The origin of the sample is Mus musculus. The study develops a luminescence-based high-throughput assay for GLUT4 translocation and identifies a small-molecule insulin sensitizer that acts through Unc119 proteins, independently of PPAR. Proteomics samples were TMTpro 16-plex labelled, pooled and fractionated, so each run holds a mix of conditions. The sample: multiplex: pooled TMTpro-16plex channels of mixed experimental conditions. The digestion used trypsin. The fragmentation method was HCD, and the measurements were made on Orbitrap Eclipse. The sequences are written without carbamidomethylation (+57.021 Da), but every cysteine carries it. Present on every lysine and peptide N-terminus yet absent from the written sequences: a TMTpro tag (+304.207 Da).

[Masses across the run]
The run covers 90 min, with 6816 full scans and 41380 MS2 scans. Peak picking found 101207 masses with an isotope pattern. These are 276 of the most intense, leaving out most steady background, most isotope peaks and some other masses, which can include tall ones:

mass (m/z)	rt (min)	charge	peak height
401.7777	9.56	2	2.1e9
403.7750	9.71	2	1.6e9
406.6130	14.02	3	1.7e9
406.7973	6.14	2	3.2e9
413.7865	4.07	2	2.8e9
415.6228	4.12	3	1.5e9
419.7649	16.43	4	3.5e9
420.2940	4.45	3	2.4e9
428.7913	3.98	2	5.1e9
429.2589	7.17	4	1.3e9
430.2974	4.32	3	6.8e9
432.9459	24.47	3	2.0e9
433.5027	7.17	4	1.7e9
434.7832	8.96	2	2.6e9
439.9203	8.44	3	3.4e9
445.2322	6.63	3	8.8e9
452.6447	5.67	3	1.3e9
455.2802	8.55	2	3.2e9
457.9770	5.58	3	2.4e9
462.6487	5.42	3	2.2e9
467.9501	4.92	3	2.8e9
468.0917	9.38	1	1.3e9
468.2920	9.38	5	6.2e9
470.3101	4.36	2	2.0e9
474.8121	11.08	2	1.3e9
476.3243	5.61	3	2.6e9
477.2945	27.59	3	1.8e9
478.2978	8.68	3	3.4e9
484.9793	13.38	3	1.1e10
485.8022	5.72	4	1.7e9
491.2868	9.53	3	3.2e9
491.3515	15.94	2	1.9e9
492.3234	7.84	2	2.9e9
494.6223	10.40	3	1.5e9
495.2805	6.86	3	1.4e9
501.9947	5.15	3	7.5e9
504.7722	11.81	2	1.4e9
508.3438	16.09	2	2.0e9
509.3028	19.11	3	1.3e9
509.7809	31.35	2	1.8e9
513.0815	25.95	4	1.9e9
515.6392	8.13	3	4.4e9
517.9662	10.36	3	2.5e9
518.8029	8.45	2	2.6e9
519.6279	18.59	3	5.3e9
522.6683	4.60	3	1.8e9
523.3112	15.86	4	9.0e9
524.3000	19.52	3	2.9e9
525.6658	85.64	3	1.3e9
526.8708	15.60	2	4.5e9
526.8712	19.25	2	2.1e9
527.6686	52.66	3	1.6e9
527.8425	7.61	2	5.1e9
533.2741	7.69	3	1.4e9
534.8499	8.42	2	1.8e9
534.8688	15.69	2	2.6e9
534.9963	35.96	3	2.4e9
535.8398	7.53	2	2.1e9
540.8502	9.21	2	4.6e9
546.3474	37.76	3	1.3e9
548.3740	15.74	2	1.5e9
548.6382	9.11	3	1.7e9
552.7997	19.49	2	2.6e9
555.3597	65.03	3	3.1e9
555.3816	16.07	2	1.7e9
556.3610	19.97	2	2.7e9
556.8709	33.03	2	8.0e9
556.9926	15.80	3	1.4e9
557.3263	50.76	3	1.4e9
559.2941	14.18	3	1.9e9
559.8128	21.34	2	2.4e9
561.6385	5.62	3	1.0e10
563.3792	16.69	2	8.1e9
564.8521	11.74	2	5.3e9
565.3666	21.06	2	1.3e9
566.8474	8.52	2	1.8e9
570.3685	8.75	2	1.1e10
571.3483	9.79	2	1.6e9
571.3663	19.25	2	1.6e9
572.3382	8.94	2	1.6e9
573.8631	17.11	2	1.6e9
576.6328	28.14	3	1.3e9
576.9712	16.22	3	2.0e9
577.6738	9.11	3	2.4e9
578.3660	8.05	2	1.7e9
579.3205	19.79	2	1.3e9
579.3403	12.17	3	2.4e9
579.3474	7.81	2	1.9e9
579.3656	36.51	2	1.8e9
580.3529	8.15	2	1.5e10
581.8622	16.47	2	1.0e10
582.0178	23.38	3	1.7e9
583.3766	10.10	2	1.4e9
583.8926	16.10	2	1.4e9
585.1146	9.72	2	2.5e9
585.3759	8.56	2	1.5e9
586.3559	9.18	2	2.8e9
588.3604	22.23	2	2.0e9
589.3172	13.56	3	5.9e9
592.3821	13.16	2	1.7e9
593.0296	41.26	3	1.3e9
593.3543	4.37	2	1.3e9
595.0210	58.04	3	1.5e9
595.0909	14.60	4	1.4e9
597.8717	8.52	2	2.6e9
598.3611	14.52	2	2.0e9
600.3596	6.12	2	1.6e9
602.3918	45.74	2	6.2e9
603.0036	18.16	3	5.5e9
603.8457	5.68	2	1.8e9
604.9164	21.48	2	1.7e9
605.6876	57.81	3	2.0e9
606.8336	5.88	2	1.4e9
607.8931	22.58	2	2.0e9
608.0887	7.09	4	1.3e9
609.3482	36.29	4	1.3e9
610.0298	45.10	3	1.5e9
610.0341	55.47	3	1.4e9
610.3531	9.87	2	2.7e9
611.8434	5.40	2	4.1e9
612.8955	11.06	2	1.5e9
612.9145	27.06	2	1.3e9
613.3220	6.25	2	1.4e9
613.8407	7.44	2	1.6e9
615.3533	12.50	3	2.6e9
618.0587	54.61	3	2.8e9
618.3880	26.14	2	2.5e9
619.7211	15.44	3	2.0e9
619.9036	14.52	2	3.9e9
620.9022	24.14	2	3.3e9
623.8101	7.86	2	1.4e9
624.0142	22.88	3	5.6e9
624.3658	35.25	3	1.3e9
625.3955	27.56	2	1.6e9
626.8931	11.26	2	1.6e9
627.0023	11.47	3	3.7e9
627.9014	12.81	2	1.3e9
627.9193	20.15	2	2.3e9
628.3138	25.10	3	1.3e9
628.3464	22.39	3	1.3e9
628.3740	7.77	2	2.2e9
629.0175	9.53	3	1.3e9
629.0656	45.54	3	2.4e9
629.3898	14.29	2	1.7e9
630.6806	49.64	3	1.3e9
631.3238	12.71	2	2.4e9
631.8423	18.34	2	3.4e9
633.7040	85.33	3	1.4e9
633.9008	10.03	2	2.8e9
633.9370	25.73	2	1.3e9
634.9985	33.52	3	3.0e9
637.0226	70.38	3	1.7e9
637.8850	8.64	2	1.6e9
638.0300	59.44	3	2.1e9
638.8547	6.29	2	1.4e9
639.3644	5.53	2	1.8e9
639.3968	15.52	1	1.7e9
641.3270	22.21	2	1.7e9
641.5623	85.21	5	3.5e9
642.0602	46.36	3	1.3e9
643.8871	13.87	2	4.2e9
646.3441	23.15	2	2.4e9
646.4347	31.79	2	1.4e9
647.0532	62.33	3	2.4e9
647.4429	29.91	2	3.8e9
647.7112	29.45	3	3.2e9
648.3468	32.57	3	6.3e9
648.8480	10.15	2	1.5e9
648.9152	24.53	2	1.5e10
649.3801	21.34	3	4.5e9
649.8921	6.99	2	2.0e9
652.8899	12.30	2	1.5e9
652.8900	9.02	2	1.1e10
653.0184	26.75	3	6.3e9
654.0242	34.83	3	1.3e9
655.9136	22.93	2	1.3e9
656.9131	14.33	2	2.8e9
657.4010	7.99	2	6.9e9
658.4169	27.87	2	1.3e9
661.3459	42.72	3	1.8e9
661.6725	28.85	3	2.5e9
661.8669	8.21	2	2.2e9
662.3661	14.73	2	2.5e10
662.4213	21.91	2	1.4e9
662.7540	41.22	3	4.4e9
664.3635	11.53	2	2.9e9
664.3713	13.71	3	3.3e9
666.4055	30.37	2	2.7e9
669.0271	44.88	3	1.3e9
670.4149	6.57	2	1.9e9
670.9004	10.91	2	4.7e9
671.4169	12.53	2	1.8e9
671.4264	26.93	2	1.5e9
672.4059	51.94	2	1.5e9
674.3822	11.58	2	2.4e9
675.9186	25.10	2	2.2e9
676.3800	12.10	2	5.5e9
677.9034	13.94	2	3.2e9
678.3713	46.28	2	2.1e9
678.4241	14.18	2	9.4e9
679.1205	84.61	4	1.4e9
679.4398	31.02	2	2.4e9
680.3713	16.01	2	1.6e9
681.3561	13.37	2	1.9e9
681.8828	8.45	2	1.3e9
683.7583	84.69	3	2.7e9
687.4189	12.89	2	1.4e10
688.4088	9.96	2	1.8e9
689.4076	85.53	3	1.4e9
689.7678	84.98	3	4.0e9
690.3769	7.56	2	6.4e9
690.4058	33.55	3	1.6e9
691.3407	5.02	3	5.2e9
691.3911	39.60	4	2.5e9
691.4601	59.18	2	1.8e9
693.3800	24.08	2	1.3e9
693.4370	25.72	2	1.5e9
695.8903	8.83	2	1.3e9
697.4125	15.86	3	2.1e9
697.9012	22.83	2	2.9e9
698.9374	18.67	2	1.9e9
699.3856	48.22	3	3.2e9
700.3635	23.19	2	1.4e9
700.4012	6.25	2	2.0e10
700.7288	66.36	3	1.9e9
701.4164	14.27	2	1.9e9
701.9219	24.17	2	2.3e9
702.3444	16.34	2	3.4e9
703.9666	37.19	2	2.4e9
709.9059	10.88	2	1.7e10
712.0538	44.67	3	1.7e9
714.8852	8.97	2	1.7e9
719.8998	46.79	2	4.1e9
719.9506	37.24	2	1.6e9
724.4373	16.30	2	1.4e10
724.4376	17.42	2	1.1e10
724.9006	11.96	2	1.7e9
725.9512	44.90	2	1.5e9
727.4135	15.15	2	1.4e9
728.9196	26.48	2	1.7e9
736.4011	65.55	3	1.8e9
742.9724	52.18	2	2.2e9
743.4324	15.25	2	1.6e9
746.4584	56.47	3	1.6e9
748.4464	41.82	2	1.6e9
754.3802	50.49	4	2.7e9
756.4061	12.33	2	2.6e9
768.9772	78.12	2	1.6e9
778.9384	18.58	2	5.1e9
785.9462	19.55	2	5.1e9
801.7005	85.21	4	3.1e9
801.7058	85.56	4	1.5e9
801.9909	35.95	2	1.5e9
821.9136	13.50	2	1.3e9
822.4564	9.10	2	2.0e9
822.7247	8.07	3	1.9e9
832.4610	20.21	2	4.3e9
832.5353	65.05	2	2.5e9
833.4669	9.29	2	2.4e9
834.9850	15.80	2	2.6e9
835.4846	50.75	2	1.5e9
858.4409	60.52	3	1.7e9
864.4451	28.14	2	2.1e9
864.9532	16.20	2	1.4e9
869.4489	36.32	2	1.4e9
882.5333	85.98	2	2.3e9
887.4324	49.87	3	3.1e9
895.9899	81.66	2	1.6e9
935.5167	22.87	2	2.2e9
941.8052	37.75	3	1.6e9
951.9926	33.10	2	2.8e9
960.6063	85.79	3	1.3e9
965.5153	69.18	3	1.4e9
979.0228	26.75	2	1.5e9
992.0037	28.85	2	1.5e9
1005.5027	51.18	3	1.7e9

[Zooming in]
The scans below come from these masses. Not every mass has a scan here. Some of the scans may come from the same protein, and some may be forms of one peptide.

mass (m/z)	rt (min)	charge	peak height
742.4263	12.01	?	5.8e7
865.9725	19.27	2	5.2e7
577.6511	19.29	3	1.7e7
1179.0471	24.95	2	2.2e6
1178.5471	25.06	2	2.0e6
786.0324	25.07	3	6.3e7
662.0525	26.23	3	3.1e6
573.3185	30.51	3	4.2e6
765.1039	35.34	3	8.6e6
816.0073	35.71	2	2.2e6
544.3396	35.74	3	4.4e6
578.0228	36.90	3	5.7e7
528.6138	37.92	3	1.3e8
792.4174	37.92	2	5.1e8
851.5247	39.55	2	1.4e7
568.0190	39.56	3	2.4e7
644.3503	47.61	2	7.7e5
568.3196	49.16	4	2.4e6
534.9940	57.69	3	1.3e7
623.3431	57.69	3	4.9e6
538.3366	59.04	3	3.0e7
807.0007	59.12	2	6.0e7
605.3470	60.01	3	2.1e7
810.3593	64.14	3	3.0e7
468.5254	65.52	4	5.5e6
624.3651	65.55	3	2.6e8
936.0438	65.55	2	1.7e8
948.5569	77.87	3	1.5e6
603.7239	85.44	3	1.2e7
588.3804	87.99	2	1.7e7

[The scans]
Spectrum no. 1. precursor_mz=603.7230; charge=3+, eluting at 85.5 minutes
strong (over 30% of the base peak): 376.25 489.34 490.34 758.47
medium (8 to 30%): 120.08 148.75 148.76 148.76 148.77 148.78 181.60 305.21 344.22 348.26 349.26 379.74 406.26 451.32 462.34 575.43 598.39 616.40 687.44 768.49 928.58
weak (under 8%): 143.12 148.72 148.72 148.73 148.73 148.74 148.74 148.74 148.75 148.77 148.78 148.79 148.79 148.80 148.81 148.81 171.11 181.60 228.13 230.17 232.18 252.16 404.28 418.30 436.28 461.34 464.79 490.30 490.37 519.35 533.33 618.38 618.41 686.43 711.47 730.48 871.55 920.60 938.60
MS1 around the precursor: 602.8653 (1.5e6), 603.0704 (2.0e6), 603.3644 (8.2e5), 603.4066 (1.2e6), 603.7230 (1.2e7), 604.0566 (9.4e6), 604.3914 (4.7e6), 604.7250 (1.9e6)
Identified fragments: 451.32 (y(1) +K); 598.39 (y(2) +F); 711.47 (y(3) +L); 768.49 (y(4) +G); 938.60 (y(6) +GL); 436.28 (y(10)^3+); 406.26 (b(1) +T); 616.40 (b(3) +PL); 687.44 (b(4) +A); 758.47 (b(5) +A); 871.55 (b(6) +L); 928.58 (b(7) +G); 730.48 (a(5)); 228.13 (internal GLG); 120.08 (imm F); 305.21 (tag ion)
Leading candidate: TPLAALGLGLFK, secure, 99%

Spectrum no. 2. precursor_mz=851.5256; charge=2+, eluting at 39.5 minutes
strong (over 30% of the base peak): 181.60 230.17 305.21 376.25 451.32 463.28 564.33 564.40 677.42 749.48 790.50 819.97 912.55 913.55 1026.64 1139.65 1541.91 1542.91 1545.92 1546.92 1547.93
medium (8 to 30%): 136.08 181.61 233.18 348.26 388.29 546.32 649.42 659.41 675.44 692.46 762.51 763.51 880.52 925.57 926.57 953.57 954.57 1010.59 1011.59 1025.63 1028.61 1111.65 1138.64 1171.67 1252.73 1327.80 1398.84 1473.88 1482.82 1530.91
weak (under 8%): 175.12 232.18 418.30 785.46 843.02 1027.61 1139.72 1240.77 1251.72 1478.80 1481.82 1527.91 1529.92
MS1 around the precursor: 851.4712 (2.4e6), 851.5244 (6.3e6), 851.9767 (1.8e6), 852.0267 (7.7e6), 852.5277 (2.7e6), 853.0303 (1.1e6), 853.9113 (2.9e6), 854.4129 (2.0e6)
Identified fragments: 451.32 (y(1) +K); 564.40 (y(2) +L); 692.46 (y(3) +Q); 749.48 (y(4) +G); 912.55 (y(5) +Y); 1025.63 (y(6) +L); 376.25 (b(1) +A); 463.28 (b(2) +S); 564.33 (b(3) +T); 677.42 (b(4) +L); 790.50 (b(5) +L); 953.57 (b(6) +Y); 1010.59 (b(7) +G); 1138.64 (b(8) +Q); 1251.72 (b(9) +L); 675.44 (y(3)-17); 546.32 (b(3)-18); 659.41 (b(4)-18); 348.26 (a(1)); 649.42 (a(4)); 762.51 (a(5)); 925.57 (a(6)); 136.08 (imm Y); 305.21 (tag ion); 926.57 (a(6) isotope); 954.57 (b(6) isotope)
Leading candidate: ASTLLYGQLK, secure, 99%

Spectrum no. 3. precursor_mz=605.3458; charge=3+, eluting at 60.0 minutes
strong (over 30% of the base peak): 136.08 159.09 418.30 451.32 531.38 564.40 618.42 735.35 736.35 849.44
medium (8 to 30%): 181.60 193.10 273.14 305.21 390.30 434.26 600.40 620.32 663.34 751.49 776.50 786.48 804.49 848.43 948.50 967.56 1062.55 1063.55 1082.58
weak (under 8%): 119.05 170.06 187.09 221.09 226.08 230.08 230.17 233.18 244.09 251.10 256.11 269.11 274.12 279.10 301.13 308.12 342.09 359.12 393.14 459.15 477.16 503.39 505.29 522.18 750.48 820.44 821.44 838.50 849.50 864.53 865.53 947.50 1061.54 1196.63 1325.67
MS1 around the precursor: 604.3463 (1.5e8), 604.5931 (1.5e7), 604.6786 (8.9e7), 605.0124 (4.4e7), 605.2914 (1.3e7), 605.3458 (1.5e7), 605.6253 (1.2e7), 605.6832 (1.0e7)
Identified fragments: -
Leading candidate: no reliable match

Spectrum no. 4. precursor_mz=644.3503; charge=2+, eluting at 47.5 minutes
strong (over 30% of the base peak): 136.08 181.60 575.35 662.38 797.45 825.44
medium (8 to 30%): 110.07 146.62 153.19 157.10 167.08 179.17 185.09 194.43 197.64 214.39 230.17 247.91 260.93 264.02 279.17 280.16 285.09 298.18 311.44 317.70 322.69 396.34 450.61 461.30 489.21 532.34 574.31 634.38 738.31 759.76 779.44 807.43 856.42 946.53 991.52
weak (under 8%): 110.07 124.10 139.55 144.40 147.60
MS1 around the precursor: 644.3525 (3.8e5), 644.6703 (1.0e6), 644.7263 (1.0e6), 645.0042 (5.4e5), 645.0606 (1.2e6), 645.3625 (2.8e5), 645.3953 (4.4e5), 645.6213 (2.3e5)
Identified fragments: 279.17 (y(2) +LF); 461.30 (b(2) +GV); 575.35 (b(3) +N); 662.38 (b(4) +S); 825.44 (b(5) +Y); 807.43 (b(5)-18); 991.52 (b(7)-18); 634.38 (a(4)); 797.45 (a(5)); 280.16 (internal PSL-18); 298.18 (internal PSL); 136.08 (imm Y)
Leading candidate: GVNSYPSLF, secure, 99%

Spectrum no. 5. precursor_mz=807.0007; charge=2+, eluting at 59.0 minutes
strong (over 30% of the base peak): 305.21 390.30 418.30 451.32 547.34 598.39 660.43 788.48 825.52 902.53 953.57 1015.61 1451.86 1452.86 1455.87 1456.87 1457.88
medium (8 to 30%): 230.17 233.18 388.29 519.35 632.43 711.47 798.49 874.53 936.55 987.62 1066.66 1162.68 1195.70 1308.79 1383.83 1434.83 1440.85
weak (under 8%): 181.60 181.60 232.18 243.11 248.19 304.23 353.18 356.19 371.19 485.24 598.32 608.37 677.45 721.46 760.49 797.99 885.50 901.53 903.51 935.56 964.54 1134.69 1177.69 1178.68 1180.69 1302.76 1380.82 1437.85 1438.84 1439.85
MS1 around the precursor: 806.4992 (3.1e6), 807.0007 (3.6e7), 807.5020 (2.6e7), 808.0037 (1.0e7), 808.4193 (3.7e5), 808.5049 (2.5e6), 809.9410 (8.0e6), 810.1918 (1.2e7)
Identified fragments: 451.32 (y(1) +K); 598.39 (y(2) +F); 711.47 (y(3) +I); 825.52 (y(4) +N); 953.57 (y(5) +Q); 1066.66 (y(6) +I); 1195.70 (y(7) +E); 418.30 (b(1) +I); 547.34 (b(2) +E); 660.43 (b(3) +I); 788.48 (b(4) +Q); 902.53 (b(5) +N); 1015.61 (b(6) +I); 1162.68 (b(7) +F); 936.55 (y(5)-17); 1177.69 (y(7)-18); 1178.68 (y(7)-17); 885.50 (b(5)-17); 390.30 (a(1)); 519.35 (a(2)); 632.43 (a(3)); 760.49 (a(4)); 874.53 (a(5)); 987.62 (a(6)); 1134.69 (a(7)); 797.99 (parent-18^2+); 798.49 (parent-17^2+); 243.11 (internal QN); 353.18 (internal EIQ-18); 356.19 (internal IQN); 371.19 (internal EIQ); 485.24 (internal EIQN); 305.21 (tag ion)
Leading candidate: IEIQNIFK, secure, 99%

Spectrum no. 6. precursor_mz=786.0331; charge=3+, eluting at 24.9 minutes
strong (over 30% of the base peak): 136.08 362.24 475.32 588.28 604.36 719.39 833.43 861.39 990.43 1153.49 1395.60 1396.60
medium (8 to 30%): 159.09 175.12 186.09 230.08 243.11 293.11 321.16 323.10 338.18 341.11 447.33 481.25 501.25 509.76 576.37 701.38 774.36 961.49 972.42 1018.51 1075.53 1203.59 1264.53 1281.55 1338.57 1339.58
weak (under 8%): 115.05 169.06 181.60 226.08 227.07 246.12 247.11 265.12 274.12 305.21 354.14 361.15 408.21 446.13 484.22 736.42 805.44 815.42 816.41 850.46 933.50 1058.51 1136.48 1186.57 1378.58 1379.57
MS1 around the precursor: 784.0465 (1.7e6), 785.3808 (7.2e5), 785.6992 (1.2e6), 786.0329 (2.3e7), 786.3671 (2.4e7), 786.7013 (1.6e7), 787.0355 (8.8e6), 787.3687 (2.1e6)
Identified fragments: 175.12 (y(1) +R); 338.18 (y(2) +Y); 501.25 (y(3) +Y); 588.28 (y(4) +S); 774.36 (y(5) +W); 861.39 (y(6) +S); 990.43 (y(7) +E); 1153.49 (y(8) +Y); 1281.55 (y(9) +Q); 1338.57 (y(10) +G); 1395.60 (y(11) +G); 362.24 (b(1) +G); 475.32 (b(2) +L); 604.36 (b(3) +E); 719.39 (b(4) +D); 833.43 (b(5) +N); 961.49 (b(6) +Q); 1018.51 (b(7) +G); 1075.53 (b(8) +G); 1203.59 (b(9) +Q); 321.16 (y(2)-17); 484.22 (y(3)-17); 972.42 (y(7)-18); 1264.53 (y(9)-17); 1378.58 (y(11)-17); 701.38 (b(4)-18); 815.42 (b(5)-18); 816.41 (b(5)-17); 1058.51 (b(8)-17); 1186.57 (b(9)-17); 447.33 (a(2)); 576.37 (a(3)); 805.44 (a(5)); 933.50 (a(6)); 115.05 (internal GG); 186.09 (internal QG); 230.08 (internal DN); 243.11 (internal NQ); 246.12 (internal SW-28); 265.12 (internal YE-28); 274.12 (internal SW); 293.11 (internal YE); 361.15 (internal SWS); 136.08 (imm Y); 159.09 (imm W); 305.21 (tag ion); 1339.58 (y(10) isotope); 1379.57 (y(11)-17 isotope); 1396.60 (y(11) isotope)
Leading candidate: GLEDNQGGQYESWSYYR, secure, 99%

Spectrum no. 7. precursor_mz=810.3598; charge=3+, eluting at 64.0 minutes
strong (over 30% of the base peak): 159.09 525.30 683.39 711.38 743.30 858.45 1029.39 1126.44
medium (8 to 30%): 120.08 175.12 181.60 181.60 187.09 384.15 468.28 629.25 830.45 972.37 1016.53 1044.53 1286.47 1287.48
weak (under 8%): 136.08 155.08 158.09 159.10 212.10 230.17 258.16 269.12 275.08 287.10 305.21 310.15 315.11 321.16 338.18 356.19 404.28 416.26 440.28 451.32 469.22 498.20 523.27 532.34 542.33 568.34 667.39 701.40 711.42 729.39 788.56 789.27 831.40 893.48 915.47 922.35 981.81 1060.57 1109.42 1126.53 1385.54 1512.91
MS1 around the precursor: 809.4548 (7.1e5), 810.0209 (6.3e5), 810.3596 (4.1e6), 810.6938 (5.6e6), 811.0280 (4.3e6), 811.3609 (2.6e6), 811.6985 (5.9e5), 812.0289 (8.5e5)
Identified fragments: 175.12 (y(1) +R); 338.18 (y(2) +Y); 469.22 (y(3) +M); 629.25 (y(4) +C); 743.30 (y(5) +N); 972.37 (y(8) +GGD); 1029.39 (y(9) +G); 1126.44 (y(10) +P); 1286.47 (y(11) +C); 1385.54 (y(12) +V); 468.28 (b(1) +Y); 525.30 (b(2) +G); 711.38 (b(3) +W); 858.45 (b(4) +F); 1044.53 (b(5) +W); 158.09 (y(1)-17); 321.16 (y(2)-17); 1109.42 (y(10)-17); 440.28 (a(1)); 683.39 (a(3)); 830.45 (a(4)); 1016.53 (a(5)); 155.08 (internal PG); 212.10 (internal PGG); 269.12 (internal PGGG); 275.08 (internal NC); 287.10 (internal GDN); 315.11 (internal CPG); 384.15 (internal PGGGD); 498.20 (internal PGGGDN); 120.08 (imm F); 136.08 (imm Y); 159.09 (imm W); 305.21 (tag ion); 1287.48 (y(11) isotope)
Leading candidate: YGWFWVCPGGGDNCMYR, secure, 99%

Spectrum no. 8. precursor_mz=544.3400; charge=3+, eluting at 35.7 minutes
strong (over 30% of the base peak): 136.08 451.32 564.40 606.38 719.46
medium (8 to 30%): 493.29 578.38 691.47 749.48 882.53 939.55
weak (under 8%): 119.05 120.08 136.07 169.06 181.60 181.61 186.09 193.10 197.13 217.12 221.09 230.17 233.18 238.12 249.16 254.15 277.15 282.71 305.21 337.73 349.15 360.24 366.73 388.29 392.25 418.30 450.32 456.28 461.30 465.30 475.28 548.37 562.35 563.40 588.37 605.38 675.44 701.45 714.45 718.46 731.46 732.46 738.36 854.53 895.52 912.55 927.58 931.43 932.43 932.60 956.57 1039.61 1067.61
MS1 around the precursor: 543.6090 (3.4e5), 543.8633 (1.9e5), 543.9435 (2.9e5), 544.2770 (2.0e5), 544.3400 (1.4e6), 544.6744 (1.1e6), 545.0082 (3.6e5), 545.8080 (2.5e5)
Relative to scan 2, this peptide measures about 71.04 Da lighter. Shared peaks include scan 2's y(1), y(2), y(4) and y(5). Moved by the same mass: scan 2's b(2) to 392.25 (b(1) here), b(3) to 493.29 (b(2) here), b(4) to 606.38 (b(3) here), b(5) to 719.46 (b(4) here), b(6) to 882.53 (b(5) here).
Identified fragments: 451.32 (y(1) +K); 564.40 (y(2) +L); 282.71 (y(2)^2+); 749.48 (y(4) +GQ); 912.55 (y(5) +Y); 392.25 (b(1) +S); 493.29 (b(2) +T); 606.38 (b(3) +L); 719.46 (b(4) +L); 882.53 (b(5) +Y); 939.55 (b(6) +G); 1067.61 (b(7) +Q); 675.44 (y(3)-17); 732.46 (y(4)-17); 366.73 (y(4)-17^2+); 895.52 (y(5)-17); 475.28 (b(2)-18); 588.37 (b(3)-18); 701.45 (b(4)-18); 465.30 (a(2)); 578.38 (a(3)); 691.47 (a(4)); 854.53 (a(5)); 1039.61 (a(7)); 186.09 (internal GQ); 193.10 (internal YG-28); 221.09 (internal YG); 249.16 (internal LY-28); 277.15 (internal LY); 349.15 (internal YGQ); 136.08 (imm Y); 305.21 (tag ion)
Leading candidate: STLLYGQLK, secure, 99%

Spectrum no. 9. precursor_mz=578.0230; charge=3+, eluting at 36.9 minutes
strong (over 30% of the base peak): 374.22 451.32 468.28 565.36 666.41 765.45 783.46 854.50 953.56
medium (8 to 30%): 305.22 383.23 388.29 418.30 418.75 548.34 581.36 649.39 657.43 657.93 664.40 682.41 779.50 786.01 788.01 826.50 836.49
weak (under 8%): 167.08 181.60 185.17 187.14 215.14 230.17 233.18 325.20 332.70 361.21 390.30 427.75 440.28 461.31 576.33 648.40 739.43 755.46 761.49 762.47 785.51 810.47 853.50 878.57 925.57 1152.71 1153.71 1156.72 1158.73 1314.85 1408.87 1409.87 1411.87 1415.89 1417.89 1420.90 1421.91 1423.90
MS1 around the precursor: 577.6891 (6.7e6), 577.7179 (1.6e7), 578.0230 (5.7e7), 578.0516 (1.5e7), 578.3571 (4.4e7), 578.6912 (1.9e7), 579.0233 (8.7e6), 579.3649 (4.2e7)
Identified fragments: 451.32 (y(1) +K); 565.36 (y(2) +N); 666.41 (y(3) +T); 779.50 (y(4) +I); 878.57 (y(5) +V); 468.28 (b(1) +Y); 581.36 (b(2) +L); 682.41 (b(3) +T); 783.46 (b(4) +T); 854.50 (b(5) +A); 953.56 (b(6) +V); 548.34 (y(2)-17); 648.40 (y(3)-18); 649.39 (y(3)-17); 325.20 (y(3)-17^2+); 761.49 (y(4)-18); 762.47 (y(4)-17); 664.40 (b(3)-18); 765.45 (b(4)-18); 836.49 (b(5)-18); 440.28 (a(1)); 755.46 (a(4)); 826.50 (a(5)); 925.57 (a(6)); 187.14 (internal LT-28); 215.14 (internal LT); 305.22 (tag ion)
Leading candidate: YLTTAVITNK, secure, 99%

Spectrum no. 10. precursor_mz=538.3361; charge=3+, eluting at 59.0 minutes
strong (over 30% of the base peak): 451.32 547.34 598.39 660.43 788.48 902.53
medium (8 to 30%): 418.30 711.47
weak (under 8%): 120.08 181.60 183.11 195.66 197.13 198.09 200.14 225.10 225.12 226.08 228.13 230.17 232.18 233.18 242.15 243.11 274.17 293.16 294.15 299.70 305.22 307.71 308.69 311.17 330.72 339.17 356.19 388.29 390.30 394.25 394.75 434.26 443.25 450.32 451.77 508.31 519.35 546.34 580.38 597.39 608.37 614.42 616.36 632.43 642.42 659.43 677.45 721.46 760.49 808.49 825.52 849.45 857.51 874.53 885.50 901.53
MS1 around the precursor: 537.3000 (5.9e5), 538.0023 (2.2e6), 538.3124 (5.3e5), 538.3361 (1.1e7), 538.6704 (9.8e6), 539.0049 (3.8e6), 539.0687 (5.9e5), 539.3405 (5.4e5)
The same neutral mass as scan 5, at another charge and at about the same time. The peaks in common include that scan's b(2), b(3), b(4), b(5), y(1), y(2), y(3) and y(4).
Identified fragments: 451.32 (y(1) +K); 598.39 (y(2) +F); 299.70 (y(2)^2+); 711.47 (y(3) +I); 825.52 (y(4) +N); 418.30 (b(1) +I); 547.34 (b(2) +E); 660.43 (b(3) +I); 788.48 (b(4) +Q); 902.53 (b(5) +N); 580.38 (y(2)-18); 808.49 (y(4)-17); 642.42 (b(3)-18); 885.50 (b(5)-17); 390.30 (a(1)); 519.35 (a(2)); 632.43 (a(3)); 760.49 (a(4)); 874.53 (a(5)); 200.14 (internal NI-28); 228.13 (internal NI); 242.15 (internal IQ); 243.11 (internal QN); 356.19 (internal IQN); 120.08 (imm F); 305.22 (tag ion)
Leading candidate: IEIQNIFK, secure, 99%

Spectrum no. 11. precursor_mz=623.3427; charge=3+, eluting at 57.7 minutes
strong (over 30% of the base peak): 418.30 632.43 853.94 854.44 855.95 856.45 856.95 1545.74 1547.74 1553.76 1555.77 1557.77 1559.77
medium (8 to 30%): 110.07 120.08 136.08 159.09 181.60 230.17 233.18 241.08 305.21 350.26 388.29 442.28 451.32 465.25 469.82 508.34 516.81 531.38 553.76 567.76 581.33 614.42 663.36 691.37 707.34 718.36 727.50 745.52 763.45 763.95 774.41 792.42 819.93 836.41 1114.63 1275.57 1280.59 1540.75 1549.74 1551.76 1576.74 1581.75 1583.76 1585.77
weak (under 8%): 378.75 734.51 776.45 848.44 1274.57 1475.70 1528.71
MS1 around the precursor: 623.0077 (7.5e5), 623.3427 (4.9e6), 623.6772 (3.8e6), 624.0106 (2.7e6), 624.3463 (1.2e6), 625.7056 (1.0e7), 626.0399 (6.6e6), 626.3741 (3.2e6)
Identified fragments: 451.32 (y(1) +K); 508.34 (y(2) +G); 734.51 (y(4) +LL); 516.81 (y(6)^2+ +FE(na)); 581.33 (y(7)^2+ +E); 465.25 (b(1) +C); 836.41 (b(4) +LEE); 120.08 (imm F); 305.21 (tag ion)
Leading candidate: CLEEFELLGK, carrying a sodium ion in place of a proton (+21.982 Da) at an undetermined site, uncertain, 40%; alternatively none of these, uncertain, 60%

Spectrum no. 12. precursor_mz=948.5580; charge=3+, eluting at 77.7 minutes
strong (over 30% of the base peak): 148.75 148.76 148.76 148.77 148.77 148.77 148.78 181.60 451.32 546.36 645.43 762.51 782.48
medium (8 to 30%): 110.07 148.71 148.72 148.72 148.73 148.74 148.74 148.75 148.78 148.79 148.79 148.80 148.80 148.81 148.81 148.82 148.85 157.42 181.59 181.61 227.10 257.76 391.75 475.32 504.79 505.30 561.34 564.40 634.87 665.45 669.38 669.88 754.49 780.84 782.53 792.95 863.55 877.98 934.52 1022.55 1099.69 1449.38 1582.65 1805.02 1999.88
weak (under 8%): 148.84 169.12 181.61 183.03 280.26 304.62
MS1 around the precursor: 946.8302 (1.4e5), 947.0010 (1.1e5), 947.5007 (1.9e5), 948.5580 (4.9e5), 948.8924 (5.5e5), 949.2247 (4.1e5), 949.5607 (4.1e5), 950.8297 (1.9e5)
Identified fragments: 451.32 (y(1) +K); 564.40 (y(2) +L); 665.45 (y(3) +T); 762.51 (y(4) +P); 863.55 (y(5) +T); 475.32 (b(2) +GI); 546.36 (b(3) +A); 645.43 (b(4) +V); 782.48 (b(5) +H); 391.75 (b(5)^2+); 504.79 (b(7)^2+ +PE); 561.34 (b(8)^2+ +L); 634.87 (b(9)^2+ +F); 877.98 (b(14)^2+); 934.52 (b(15)^2+ +L); 669.38 (b(10)-18^2+); 754.49 (a(5)); 110.07 (imm H); 669.88 (b(10)-18^2+ isotope)
Leading candidate: GIAVHPELFSIDNGLLTPTLK, secure, 99%

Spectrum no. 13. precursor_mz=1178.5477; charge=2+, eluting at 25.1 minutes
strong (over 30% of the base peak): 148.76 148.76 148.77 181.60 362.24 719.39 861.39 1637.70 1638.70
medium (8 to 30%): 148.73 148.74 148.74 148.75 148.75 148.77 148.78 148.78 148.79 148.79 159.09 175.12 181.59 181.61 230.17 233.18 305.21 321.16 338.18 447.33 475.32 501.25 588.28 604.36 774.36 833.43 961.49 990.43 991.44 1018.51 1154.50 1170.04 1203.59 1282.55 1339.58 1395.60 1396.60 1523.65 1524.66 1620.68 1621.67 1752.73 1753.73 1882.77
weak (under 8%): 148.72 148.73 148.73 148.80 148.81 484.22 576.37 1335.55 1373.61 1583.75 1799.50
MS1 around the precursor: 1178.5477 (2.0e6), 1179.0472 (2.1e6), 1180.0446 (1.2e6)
Same neutral mass as scan 6, at another charge and at about the same time. Shared peaks include scan 6's y(1), y(2), y(3), y(4), y(5), y(6), y(7) and y(11).
Identified fragments: 175.12 (y(1) +R); 338.18 (y(2) +Y); 501.25 (y(3) +Y); 588.28 (y(4) +S); 774.36 (y(5) +W); 861.39 (y(6) +S); 990.43 (y(7) +E); 1395.60 (y(11)); 1523.65 (y(12) +Q); 1637.70 (y(13) +N); 1752.73 (y(14) +D); 362.24 (b(1) +G); 475.32 (b(2) +L); 604.36 (b(3) +E); 719.39 (b(4) +D); 833.43 (b(5) +N); 961.49 (b(6) +Q); 1018.51 (b(7) +G); 1203.59 (b(9) +GQ); 321.16 (y(2)-17); 484.22 (y(3)-17); 1620.68 (y(13)-17); 447.33 (a(2)); 576.37 (a(3)); 1170.04 (parent-17^2+); 159.09 (imm W); 305.21 (tag ion); 1396.60 (y(11) isotope); 1524.66 (y(12) isotope); 1621.67 (y(13)-17 isotope)
Leading candidate: GLEDNQGGQYESWSYYR, secure, 99%

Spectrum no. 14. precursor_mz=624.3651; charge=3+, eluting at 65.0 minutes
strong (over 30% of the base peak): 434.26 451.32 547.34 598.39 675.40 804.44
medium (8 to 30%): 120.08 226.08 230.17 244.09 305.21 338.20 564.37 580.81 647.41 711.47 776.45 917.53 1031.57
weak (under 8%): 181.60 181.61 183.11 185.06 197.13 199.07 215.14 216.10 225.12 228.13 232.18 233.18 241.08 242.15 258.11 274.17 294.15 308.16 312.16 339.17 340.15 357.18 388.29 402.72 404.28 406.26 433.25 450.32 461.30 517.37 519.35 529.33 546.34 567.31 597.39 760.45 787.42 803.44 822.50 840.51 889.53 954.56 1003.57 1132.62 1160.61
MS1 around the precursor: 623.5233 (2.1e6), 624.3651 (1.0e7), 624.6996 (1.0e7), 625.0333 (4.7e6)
Identified fragments: 451.32 (y(1) +K); 598.39 (y(2) +F); 711.47 (y(3) +L); 840.51 (y(4) +E); 954.56 (y(5) +N); 434.26 (b(1) +E); 547.34 (b(2) +L); 675.40 (b(3) +Q); 804.44 (b(4) +E); 917.53 (b(5) +L); 1031.57 (b(6) +N); 1160.61 (b(7) +E); 822.50 (y(4)-18); 529.33 (b(2)-18); 787.42 (b(4)-17); 406.26 (a(1)); 519.35 (a(2)); 647.41 (a(3)); 776.45 (a(4)); 889.53 (a(5)); 1003.57 (a(6)); 1132.62 (a(7)); 216.10 (internal NE-28); 226.08 (internal NE-18); 228.13 (internal LN); 242.15 (internal LQ); 244.09 (internal NE); 258.11 (internal QE); 339.17 (internal ELN-18); 357.18 (internal ELN); 120.08 (imm F); 305.21 (tag ion)
Leading candidate: ELQELNELFK, secure, 99%

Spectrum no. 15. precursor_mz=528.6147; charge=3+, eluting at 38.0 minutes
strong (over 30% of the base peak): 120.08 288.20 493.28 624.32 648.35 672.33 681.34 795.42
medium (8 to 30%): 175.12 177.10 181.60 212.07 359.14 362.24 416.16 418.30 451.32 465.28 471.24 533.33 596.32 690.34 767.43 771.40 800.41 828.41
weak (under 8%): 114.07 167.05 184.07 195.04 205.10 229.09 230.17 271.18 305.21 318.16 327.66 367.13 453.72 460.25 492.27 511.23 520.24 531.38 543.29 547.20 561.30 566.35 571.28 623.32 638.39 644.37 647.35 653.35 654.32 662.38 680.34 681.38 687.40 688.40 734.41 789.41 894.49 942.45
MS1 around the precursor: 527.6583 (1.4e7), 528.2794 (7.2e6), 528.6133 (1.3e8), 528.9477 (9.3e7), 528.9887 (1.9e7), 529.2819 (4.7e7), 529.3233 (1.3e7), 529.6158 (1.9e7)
Identified fragments: 175.12 (y(1) +R); 288.20 (y(2) +I); 460.25 (y(4) +GD); 561.30 (y(5) +T); 690.34 (y(6) +E); 789.41 (y(7) +V); 418.30 (b(1) +L); 533.33 (b(2) +D); 648.35 (b(3) +D); 795.42 (b(4) +F); 894.49 (b(5) +V); 271.18 (y(2)-17); 543.29 (y(5)-18); 672.33 (y(6)-18); 771.40 (y(7)-18); 767.43 (a(4)); 120.08 (imm F); 305.21 (tag ion)
Leading candidate: LDDFVETGDIR, secure, 99%

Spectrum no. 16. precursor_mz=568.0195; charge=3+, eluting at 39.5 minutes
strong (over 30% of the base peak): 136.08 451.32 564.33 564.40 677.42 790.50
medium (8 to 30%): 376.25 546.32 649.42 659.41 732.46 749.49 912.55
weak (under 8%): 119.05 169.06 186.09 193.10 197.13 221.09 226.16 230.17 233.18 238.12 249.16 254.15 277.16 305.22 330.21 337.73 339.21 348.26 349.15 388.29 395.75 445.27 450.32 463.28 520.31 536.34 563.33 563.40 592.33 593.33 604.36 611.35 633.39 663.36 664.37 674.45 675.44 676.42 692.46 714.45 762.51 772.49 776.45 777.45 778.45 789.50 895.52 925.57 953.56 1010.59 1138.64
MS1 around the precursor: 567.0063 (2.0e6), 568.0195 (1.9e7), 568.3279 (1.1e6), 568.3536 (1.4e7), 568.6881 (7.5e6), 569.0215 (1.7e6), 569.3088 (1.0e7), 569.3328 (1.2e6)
Same neutral mass as scan 2, at another charge and at about the same time. Shared peaks include that scan's b(6), b(7), b(8), y(1), y(2), y(3), y(4) and y(5).
Identified fragments: 451.32 (y(1) +K); 226.16 (y(1)^2+); 564.40 (y(2) +L); 692.46 (y(3) +Q); 749.49 (y(4) +G); 912.55 (y(5) +Y); 376.25 (b(1) +A); 463.28 (b(2) +S); 564.33 (b(3) +T); 677.42 (b(4) +L); 790.50 (b(5) +L); 953.56 (b(6) +Y); 1010.59 (b(7) +G); 1138.64 (b(8) +Q); 674.45 (y(3)-18); 675.44 (y(3)-17); 732.46 (y(4)-17); 895.52 (y(5)-17); 445.27 (b(2)-18); 546.32 (b(3)-18); 659.41 (b(4)-18); 772.49 (b(5)-18); 348.26 (a(1)); 536.34 (a(3)); 649.42 (a(4)); 762.51 (a(5)); 925.57 (a(6)); 186.09 (internal GQ); 193.10 (internal YG-28); 221.09 (internal YG); 249.16 (internal LY-28); 277.16 (internal LY); 349.15 (internal YGQ); 136.08 (imm Y); 305.22 (tag ion)
Leading candidate: ASTLLYGQLK, secure, 99%

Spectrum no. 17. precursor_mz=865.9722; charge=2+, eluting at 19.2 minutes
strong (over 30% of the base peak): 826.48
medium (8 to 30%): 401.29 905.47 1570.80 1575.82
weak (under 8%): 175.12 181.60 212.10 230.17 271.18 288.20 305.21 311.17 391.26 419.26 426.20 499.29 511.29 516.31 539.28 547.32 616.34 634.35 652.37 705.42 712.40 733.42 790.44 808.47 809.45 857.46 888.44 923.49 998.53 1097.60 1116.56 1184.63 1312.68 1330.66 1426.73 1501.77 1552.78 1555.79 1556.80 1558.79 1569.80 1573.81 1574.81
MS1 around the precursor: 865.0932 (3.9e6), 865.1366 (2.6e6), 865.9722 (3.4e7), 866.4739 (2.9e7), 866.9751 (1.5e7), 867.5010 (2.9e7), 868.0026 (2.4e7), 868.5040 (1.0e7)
Identified fragments: 175.12 (y(1) +R); 288.20 (y(2) +I); 401.29 (y(3) +L); 516.31 (y(4) +D); 826.48 (y(7) +PNV); 998.53 (y(9) +GD); 1097.60 (y(10) +V); 1184.63 (y(11) +S); 1312.68 (y(12) +Q); 419.26 (b(1) +N); 547.32 (b(2) +Q); 634.35 (b(3) +S); 733.42 (b(4) +V); 790.44 (b(5) +G); 905.47 (b(6) +D); 1116.56 (b(8) +PN); 1330.66 (b(10) +VD); 271.18 (y(2)-17); 499.29 (y(4)-17); 712.40 (y(6)-17); 808.47 (y(7)-18); 809.45 (y(7)-17); 923.49 (y(8)-18); 616.34 (b(3)-18); 888.44 (b(6)-17); 391.26 (a(1)); 705.42 (a(4)); 857.46 (parent-17^2+); 212.10 (internal PN); 311.17 (internal PNV); 426.20 (internal DPNV); 539.28 (internal PNVDL); 652.37 (internal PNVDLI); 305.21 (tag ion)
Leading candidate: NQSVGDPNVDLIR, secure, 99%

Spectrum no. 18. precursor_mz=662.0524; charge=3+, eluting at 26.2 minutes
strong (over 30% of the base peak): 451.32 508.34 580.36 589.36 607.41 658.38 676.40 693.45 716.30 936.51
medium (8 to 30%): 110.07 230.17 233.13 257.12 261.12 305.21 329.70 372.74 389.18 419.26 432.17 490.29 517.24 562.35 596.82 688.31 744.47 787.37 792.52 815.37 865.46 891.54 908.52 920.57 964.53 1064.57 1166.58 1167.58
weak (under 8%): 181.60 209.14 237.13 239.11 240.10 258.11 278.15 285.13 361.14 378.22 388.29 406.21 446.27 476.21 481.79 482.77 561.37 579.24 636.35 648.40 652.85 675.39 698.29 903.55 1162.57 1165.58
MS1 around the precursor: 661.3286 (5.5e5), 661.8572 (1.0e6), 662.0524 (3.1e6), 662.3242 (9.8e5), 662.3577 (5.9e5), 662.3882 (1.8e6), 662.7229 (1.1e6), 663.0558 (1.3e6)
Identified fragments: 451.32 (y(1) +K); 580.36 (y(2) +E); 693.45 (y(3) +I); 792.52 (y(4) +V); 920.57 (y(5) +Q); 419.26 (b(1) +N); 490.29 (b(2) +A); 589.36 (b(3) +V); 676.40 (b(4) +S); 936.51 (b(6) +PY); 1064.57 (b(7) +Q); 562.35 (y(2)-18); 903.55 (y(5)-17); 658.38 (b(4)-18); 561.37 (a(3)); 648.40 (a(4)); 908.52 (a(6)); 233.13 (internal PY-28); 257.12 (internal QQ); 261.12 (internal PY); 389.18 (internal PYQ); 476.21 (internal SPYQ); 517.24 (internal PYQQ); 305.21 (tag ion)
Leading candidate: NAVSPYQQVIEK, secure, 99%

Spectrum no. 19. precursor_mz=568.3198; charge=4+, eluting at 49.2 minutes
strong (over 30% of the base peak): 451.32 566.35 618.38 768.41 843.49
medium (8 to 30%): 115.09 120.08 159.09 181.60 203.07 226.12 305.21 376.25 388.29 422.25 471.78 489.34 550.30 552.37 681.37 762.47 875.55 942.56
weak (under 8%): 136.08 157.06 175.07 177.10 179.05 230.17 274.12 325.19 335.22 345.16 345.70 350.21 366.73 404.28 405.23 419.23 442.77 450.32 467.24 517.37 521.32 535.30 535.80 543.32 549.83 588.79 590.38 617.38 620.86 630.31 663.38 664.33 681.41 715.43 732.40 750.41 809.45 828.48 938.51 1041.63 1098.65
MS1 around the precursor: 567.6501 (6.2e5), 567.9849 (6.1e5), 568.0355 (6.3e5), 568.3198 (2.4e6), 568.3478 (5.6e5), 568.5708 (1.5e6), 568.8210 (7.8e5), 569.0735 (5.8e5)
Identified fragments: 451.32 (y(1) +K); 566.35 (y(2) +D); 681.37 (y(3) +D); 768.41 (y(4) +S); 938.51 (y(6) +GL); 376.25 (b(1) +A); 489.34 (b(2) +I); 618.38 (b(3) +E); 715.43 (b(4) +P); 843.49 (b(5) +Q); 942.56 (b(6) +V); 1041.63 (b(7) +V); 1098.65 (b(8) +G); 590.38 (a(3)); 175.07 (internal SD-28); 203.07 (internal SD); 226.12 (internal PQ); 325.19 (internal PQV); 120.08 (imm F); 305.21 (tag ion)
Leading candidate: AIEPQVVGFSGLSDDK, secure, 99%

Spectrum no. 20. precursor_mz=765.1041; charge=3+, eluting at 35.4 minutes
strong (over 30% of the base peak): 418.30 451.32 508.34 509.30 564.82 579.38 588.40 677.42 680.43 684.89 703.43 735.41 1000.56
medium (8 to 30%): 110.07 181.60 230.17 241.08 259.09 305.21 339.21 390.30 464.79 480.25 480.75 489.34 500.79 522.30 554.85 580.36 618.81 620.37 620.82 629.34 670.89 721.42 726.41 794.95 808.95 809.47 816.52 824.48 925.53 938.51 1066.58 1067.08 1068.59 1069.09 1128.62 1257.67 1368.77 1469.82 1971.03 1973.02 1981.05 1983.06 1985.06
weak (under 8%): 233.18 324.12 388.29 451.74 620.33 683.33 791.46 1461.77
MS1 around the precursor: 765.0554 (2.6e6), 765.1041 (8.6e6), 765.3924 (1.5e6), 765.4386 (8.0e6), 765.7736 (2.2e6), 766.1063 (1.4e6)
Identified fragments: 451.32 (y(1) +K); 580.36 (y(2) +E); 677.42 (y(3) +P); 339.21 (y(3)^2+); 824.48 (y(4) +F); 925.53 (y(5) +T); 938.51 (y(10)^2+); 418.30 (b(1) +I); 554.85 (b(4)^2+ +KEE); 620.37 (b(5)^2+ +M); 1368.77 (b(6) +E); 684.89 (b(6)^2+); 1469.82 (b(7) +T); 735.41 (b(7)^2+); 808.95 (b(8)^2+ +F); 726.41 (b(7)-18^2+); 390.30 (a(1)); 305.21 (tag ion)
Leading candidate: IKEEMETFPEK, secure, 99%

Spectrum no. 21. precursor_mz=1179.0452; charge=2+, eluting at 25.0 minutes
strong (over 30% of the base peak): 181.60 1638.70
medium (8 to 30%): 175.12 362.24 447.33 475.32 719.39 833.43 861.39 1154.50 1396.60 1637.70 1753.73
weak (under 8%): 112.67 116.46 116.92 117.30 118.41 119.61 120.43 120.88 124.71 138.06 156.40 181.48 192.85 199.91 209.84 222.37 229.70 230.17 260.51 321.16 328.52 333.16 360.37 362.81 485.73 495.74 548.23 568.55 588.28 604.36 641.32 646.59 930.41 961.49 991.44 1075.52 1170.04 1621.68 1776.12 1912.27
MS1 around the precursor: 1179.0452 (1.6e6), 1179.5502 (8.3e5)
Identified fragments: 175.12 (y(1) +R); 588.28 (y(4) +SYY); 861.39 (y(6) +SW); 1637.70 (y(13)); 362.24 (b(1) +G); 475.32 (b(2) +L); 604.36 (b(3) +E); 719.39 (b(4) +D); 833.43 (b(5) +N); 961.49 (b(6) +Q); 1075.52 (b(8) +GG); 321.16 (y(2)-17); 447.33 (a(2)); 1170.04 (parent-17^2+); 1638.70 (y(13) isotope)
Leading candidate: GLEDNQGGQYESWSYYR selected as M+1, secure, 98%

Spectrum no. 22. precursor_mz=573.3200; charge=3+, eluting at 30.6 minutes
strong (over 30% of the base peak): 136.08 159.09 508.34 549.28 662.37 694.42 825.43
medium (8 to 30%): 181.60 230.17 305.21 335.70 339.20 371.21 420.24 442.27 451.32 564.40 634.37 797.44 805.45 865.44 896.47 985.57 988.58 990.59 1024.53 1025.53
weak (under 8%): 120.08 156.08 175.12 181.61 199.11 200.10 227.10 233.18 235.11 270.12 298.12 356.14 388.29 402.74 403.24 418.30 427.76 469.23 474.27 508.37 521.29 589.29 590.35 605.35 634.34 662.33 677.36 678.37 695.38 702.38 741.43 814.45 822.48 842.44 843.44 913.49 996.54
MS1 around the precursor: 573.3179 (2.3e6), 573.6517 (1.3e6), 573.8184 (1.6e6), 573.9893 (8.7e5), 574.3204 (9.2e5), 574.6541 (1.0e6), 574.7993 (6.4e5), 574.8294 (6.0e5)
Identified fragments: 451.32 (y(1) +K); 508.34 (y(2) +G); 694.42 (y(3) +W); 822.48 (y(4) +Q); 420.24 (b(1) +D); 549.28 (b(2) +E); 662.37 (b(3) +L); 825.43 (b(4) +Y); 896.47 (b(5) +A); 1024.53 (b(6) +Q); 339.20 (y(3)-17^2+); 805.45 (y(4)-17); 521.29 (a(2)); 634.37 (a(3)); 797.44 (a(4)); 996.54 (a(6)); 200.10 (internal AQ); 235.11 (internal YA); 136.08 (imm Y); 159.09 (imm W); 305.21 (tag ion); 1025.53 (b(6) isotope)
Leading candidate: DELYAQWGK, secure, 99%

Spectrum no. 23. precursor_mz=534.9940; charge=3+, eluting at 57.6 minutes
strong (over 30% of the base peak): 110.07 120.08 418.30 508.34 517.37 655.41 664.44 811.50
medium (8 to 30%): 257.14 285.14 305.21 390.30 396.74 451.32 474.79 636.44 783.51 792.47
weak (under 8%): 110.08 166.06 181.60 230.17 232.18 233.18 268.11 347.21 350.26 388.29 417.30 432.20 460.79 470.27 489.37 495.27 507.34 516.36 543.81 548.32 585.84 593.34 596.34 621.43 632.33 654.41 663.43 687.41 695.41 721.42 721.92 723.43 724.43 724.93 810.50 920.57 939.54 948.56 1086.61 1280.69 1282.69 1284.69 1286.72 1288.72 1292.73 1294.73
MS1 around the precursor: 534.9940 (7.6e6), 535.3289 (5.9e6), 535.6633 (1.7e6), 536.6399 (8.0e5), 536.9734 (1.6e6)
Identified fragments: 451.32 (y(1) +K); 508.34 (y(2) +G); 655.41 (y(3) +F); 792.47 (y(4) +H); 396.74 (y(4)^2+); 939.54 (y(5) +F); 470.27 (y(5)^2+); 1086.61 (y(6) +F); 543.81 (y(6)^2+); 593.34 (y(7)^2+ +V); 418.30 (b(1) +L); 517.37 (b(2) +V); 664.44 (b(3) +F); 811.50 (b(4) +F); 948.56 (b(5) +H); 474.79 (b(5)^2+); 548.32 (b(6)^2+ +F); 390.30 (a(1)); 489.37 (a(2)); 636.44 (a(3)); 783.51 (a(4)); 920.57 (a(5)); 257.14 (internal FH-28); 285.14 (internal FH); 432.20 (internal FFH); 110.07 (imm H); 120.08 (imm F); 305.21 (tag ion)
Leading candidate: LVFFHFGK, secure, 99%

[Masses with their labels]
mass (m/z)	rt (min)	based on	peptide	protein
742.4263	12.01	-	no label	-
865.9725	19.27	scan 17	NQSVGDPNVDLIR	Scarb2
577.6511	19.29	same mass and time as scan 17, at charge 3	NQSVGDPNVDLIR	Scarb2
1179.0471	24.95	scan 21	GLEDNQGGQYESWSYYR selected as M+1	Dnajc10
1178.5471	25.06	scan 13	GLEDNQGGQYESWSYYR	Dnajc10
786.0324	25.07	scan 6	GLEDNQGGQYESWSYYR	Dnajc10
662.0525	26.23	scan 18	NAVSPYQQVIEK	Eif3e
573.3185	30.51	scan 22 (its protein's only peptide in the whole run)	DELYAQWGK	Bud13 (rests on one peptide)
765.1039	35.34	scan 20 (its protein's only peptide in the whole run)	IKEEMETFPEK	Psmg4 (rests on one peptide)
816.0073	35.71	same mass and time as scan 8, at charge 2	STLLYGQLK	Dnajc10
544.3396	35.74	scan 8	STLLYGQLK	Dnajc10
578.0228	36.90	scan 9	YLTTAVITNK	Eif3e
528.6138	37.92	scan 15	LDDFVETGDIR	Scarb2
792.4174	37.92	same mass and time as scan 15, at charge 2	LDDFVETGDIR	Scarb2
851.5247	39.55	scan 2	ASTLLYGQLK	Dnajc10
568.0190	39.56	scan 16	ASTLLYGQLK	Dnajc10
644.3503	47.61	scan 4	GVNSYPSLF	Dnajc10
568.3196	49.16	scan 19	AIEPQVVGFSGLSDDK	Bag5
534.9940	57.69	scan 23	LVFFHFGK	Dnajc10
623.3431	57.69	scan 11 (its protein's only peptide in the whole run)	CLEEFELLGK + a sodium ion in place of a proton (+21.982 Da) (site open) (only a guess)	Eif3c, if the peptide is right (rests on one peptide)
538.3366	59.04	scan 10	IEIQNIFK	Bag5
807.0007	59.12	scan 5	IEIQNIFK	Bag5
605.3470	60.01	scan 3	no label	-
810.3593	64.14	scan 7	YGWFWVCPGGGDNCMYR	Zc3h15
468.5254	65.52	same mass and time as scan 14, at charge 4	ELQELNELFK	Zc3h15
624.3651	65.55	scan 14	ELQELNELFK	Zc3h15
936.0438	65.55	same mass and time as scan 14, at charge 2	ELQELNELFK	Zc3h15
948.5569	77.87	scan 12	GIAVHPELFSIDNGLLTPTLK	Acsl1
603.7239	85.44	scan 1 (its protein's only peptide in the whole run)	TPLAALGLGLFK	Slc16a11 (rests on one peptide)
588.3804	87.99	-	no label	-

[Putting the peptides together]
- Scans 2, 4, 6, 8, 13, 16, 21 and 23: 5 peptides of DnaJ homolog subfamily C member 10 (Dnajc10, Q9DC23). These scans cover residues 103-119, 197-205, 368-375 and 493-502 of its 793 residues.
- Scans 5, 10 and 19: 2 peptides of BAG family molecular chaperone regulator 5 (Bag5, Q8CI32). These scans cover residues 22-37 and 92-99 of its 447 residues.
- Scans 7 and 14: 2 peptides of Zinc finger CCCH domain-containing protein 15 (Zc3h15, Q3TIV5). These scans cover residues 77-86 and 192-208 of its 426 residues.
- Scans 9 and 18: 2 peptides of Eukaryotic translation initiation factor 3 subunit E (Eif3e, P60229). These scans cover residues 256-265 and 396-407 of its 445 residues.
- Scans 15 and 17: 2 peptides of Lysosome membrane protein 2 (Scarb2, O35114). These scans cover residues 122-134 and 392-402 of its 478 residues.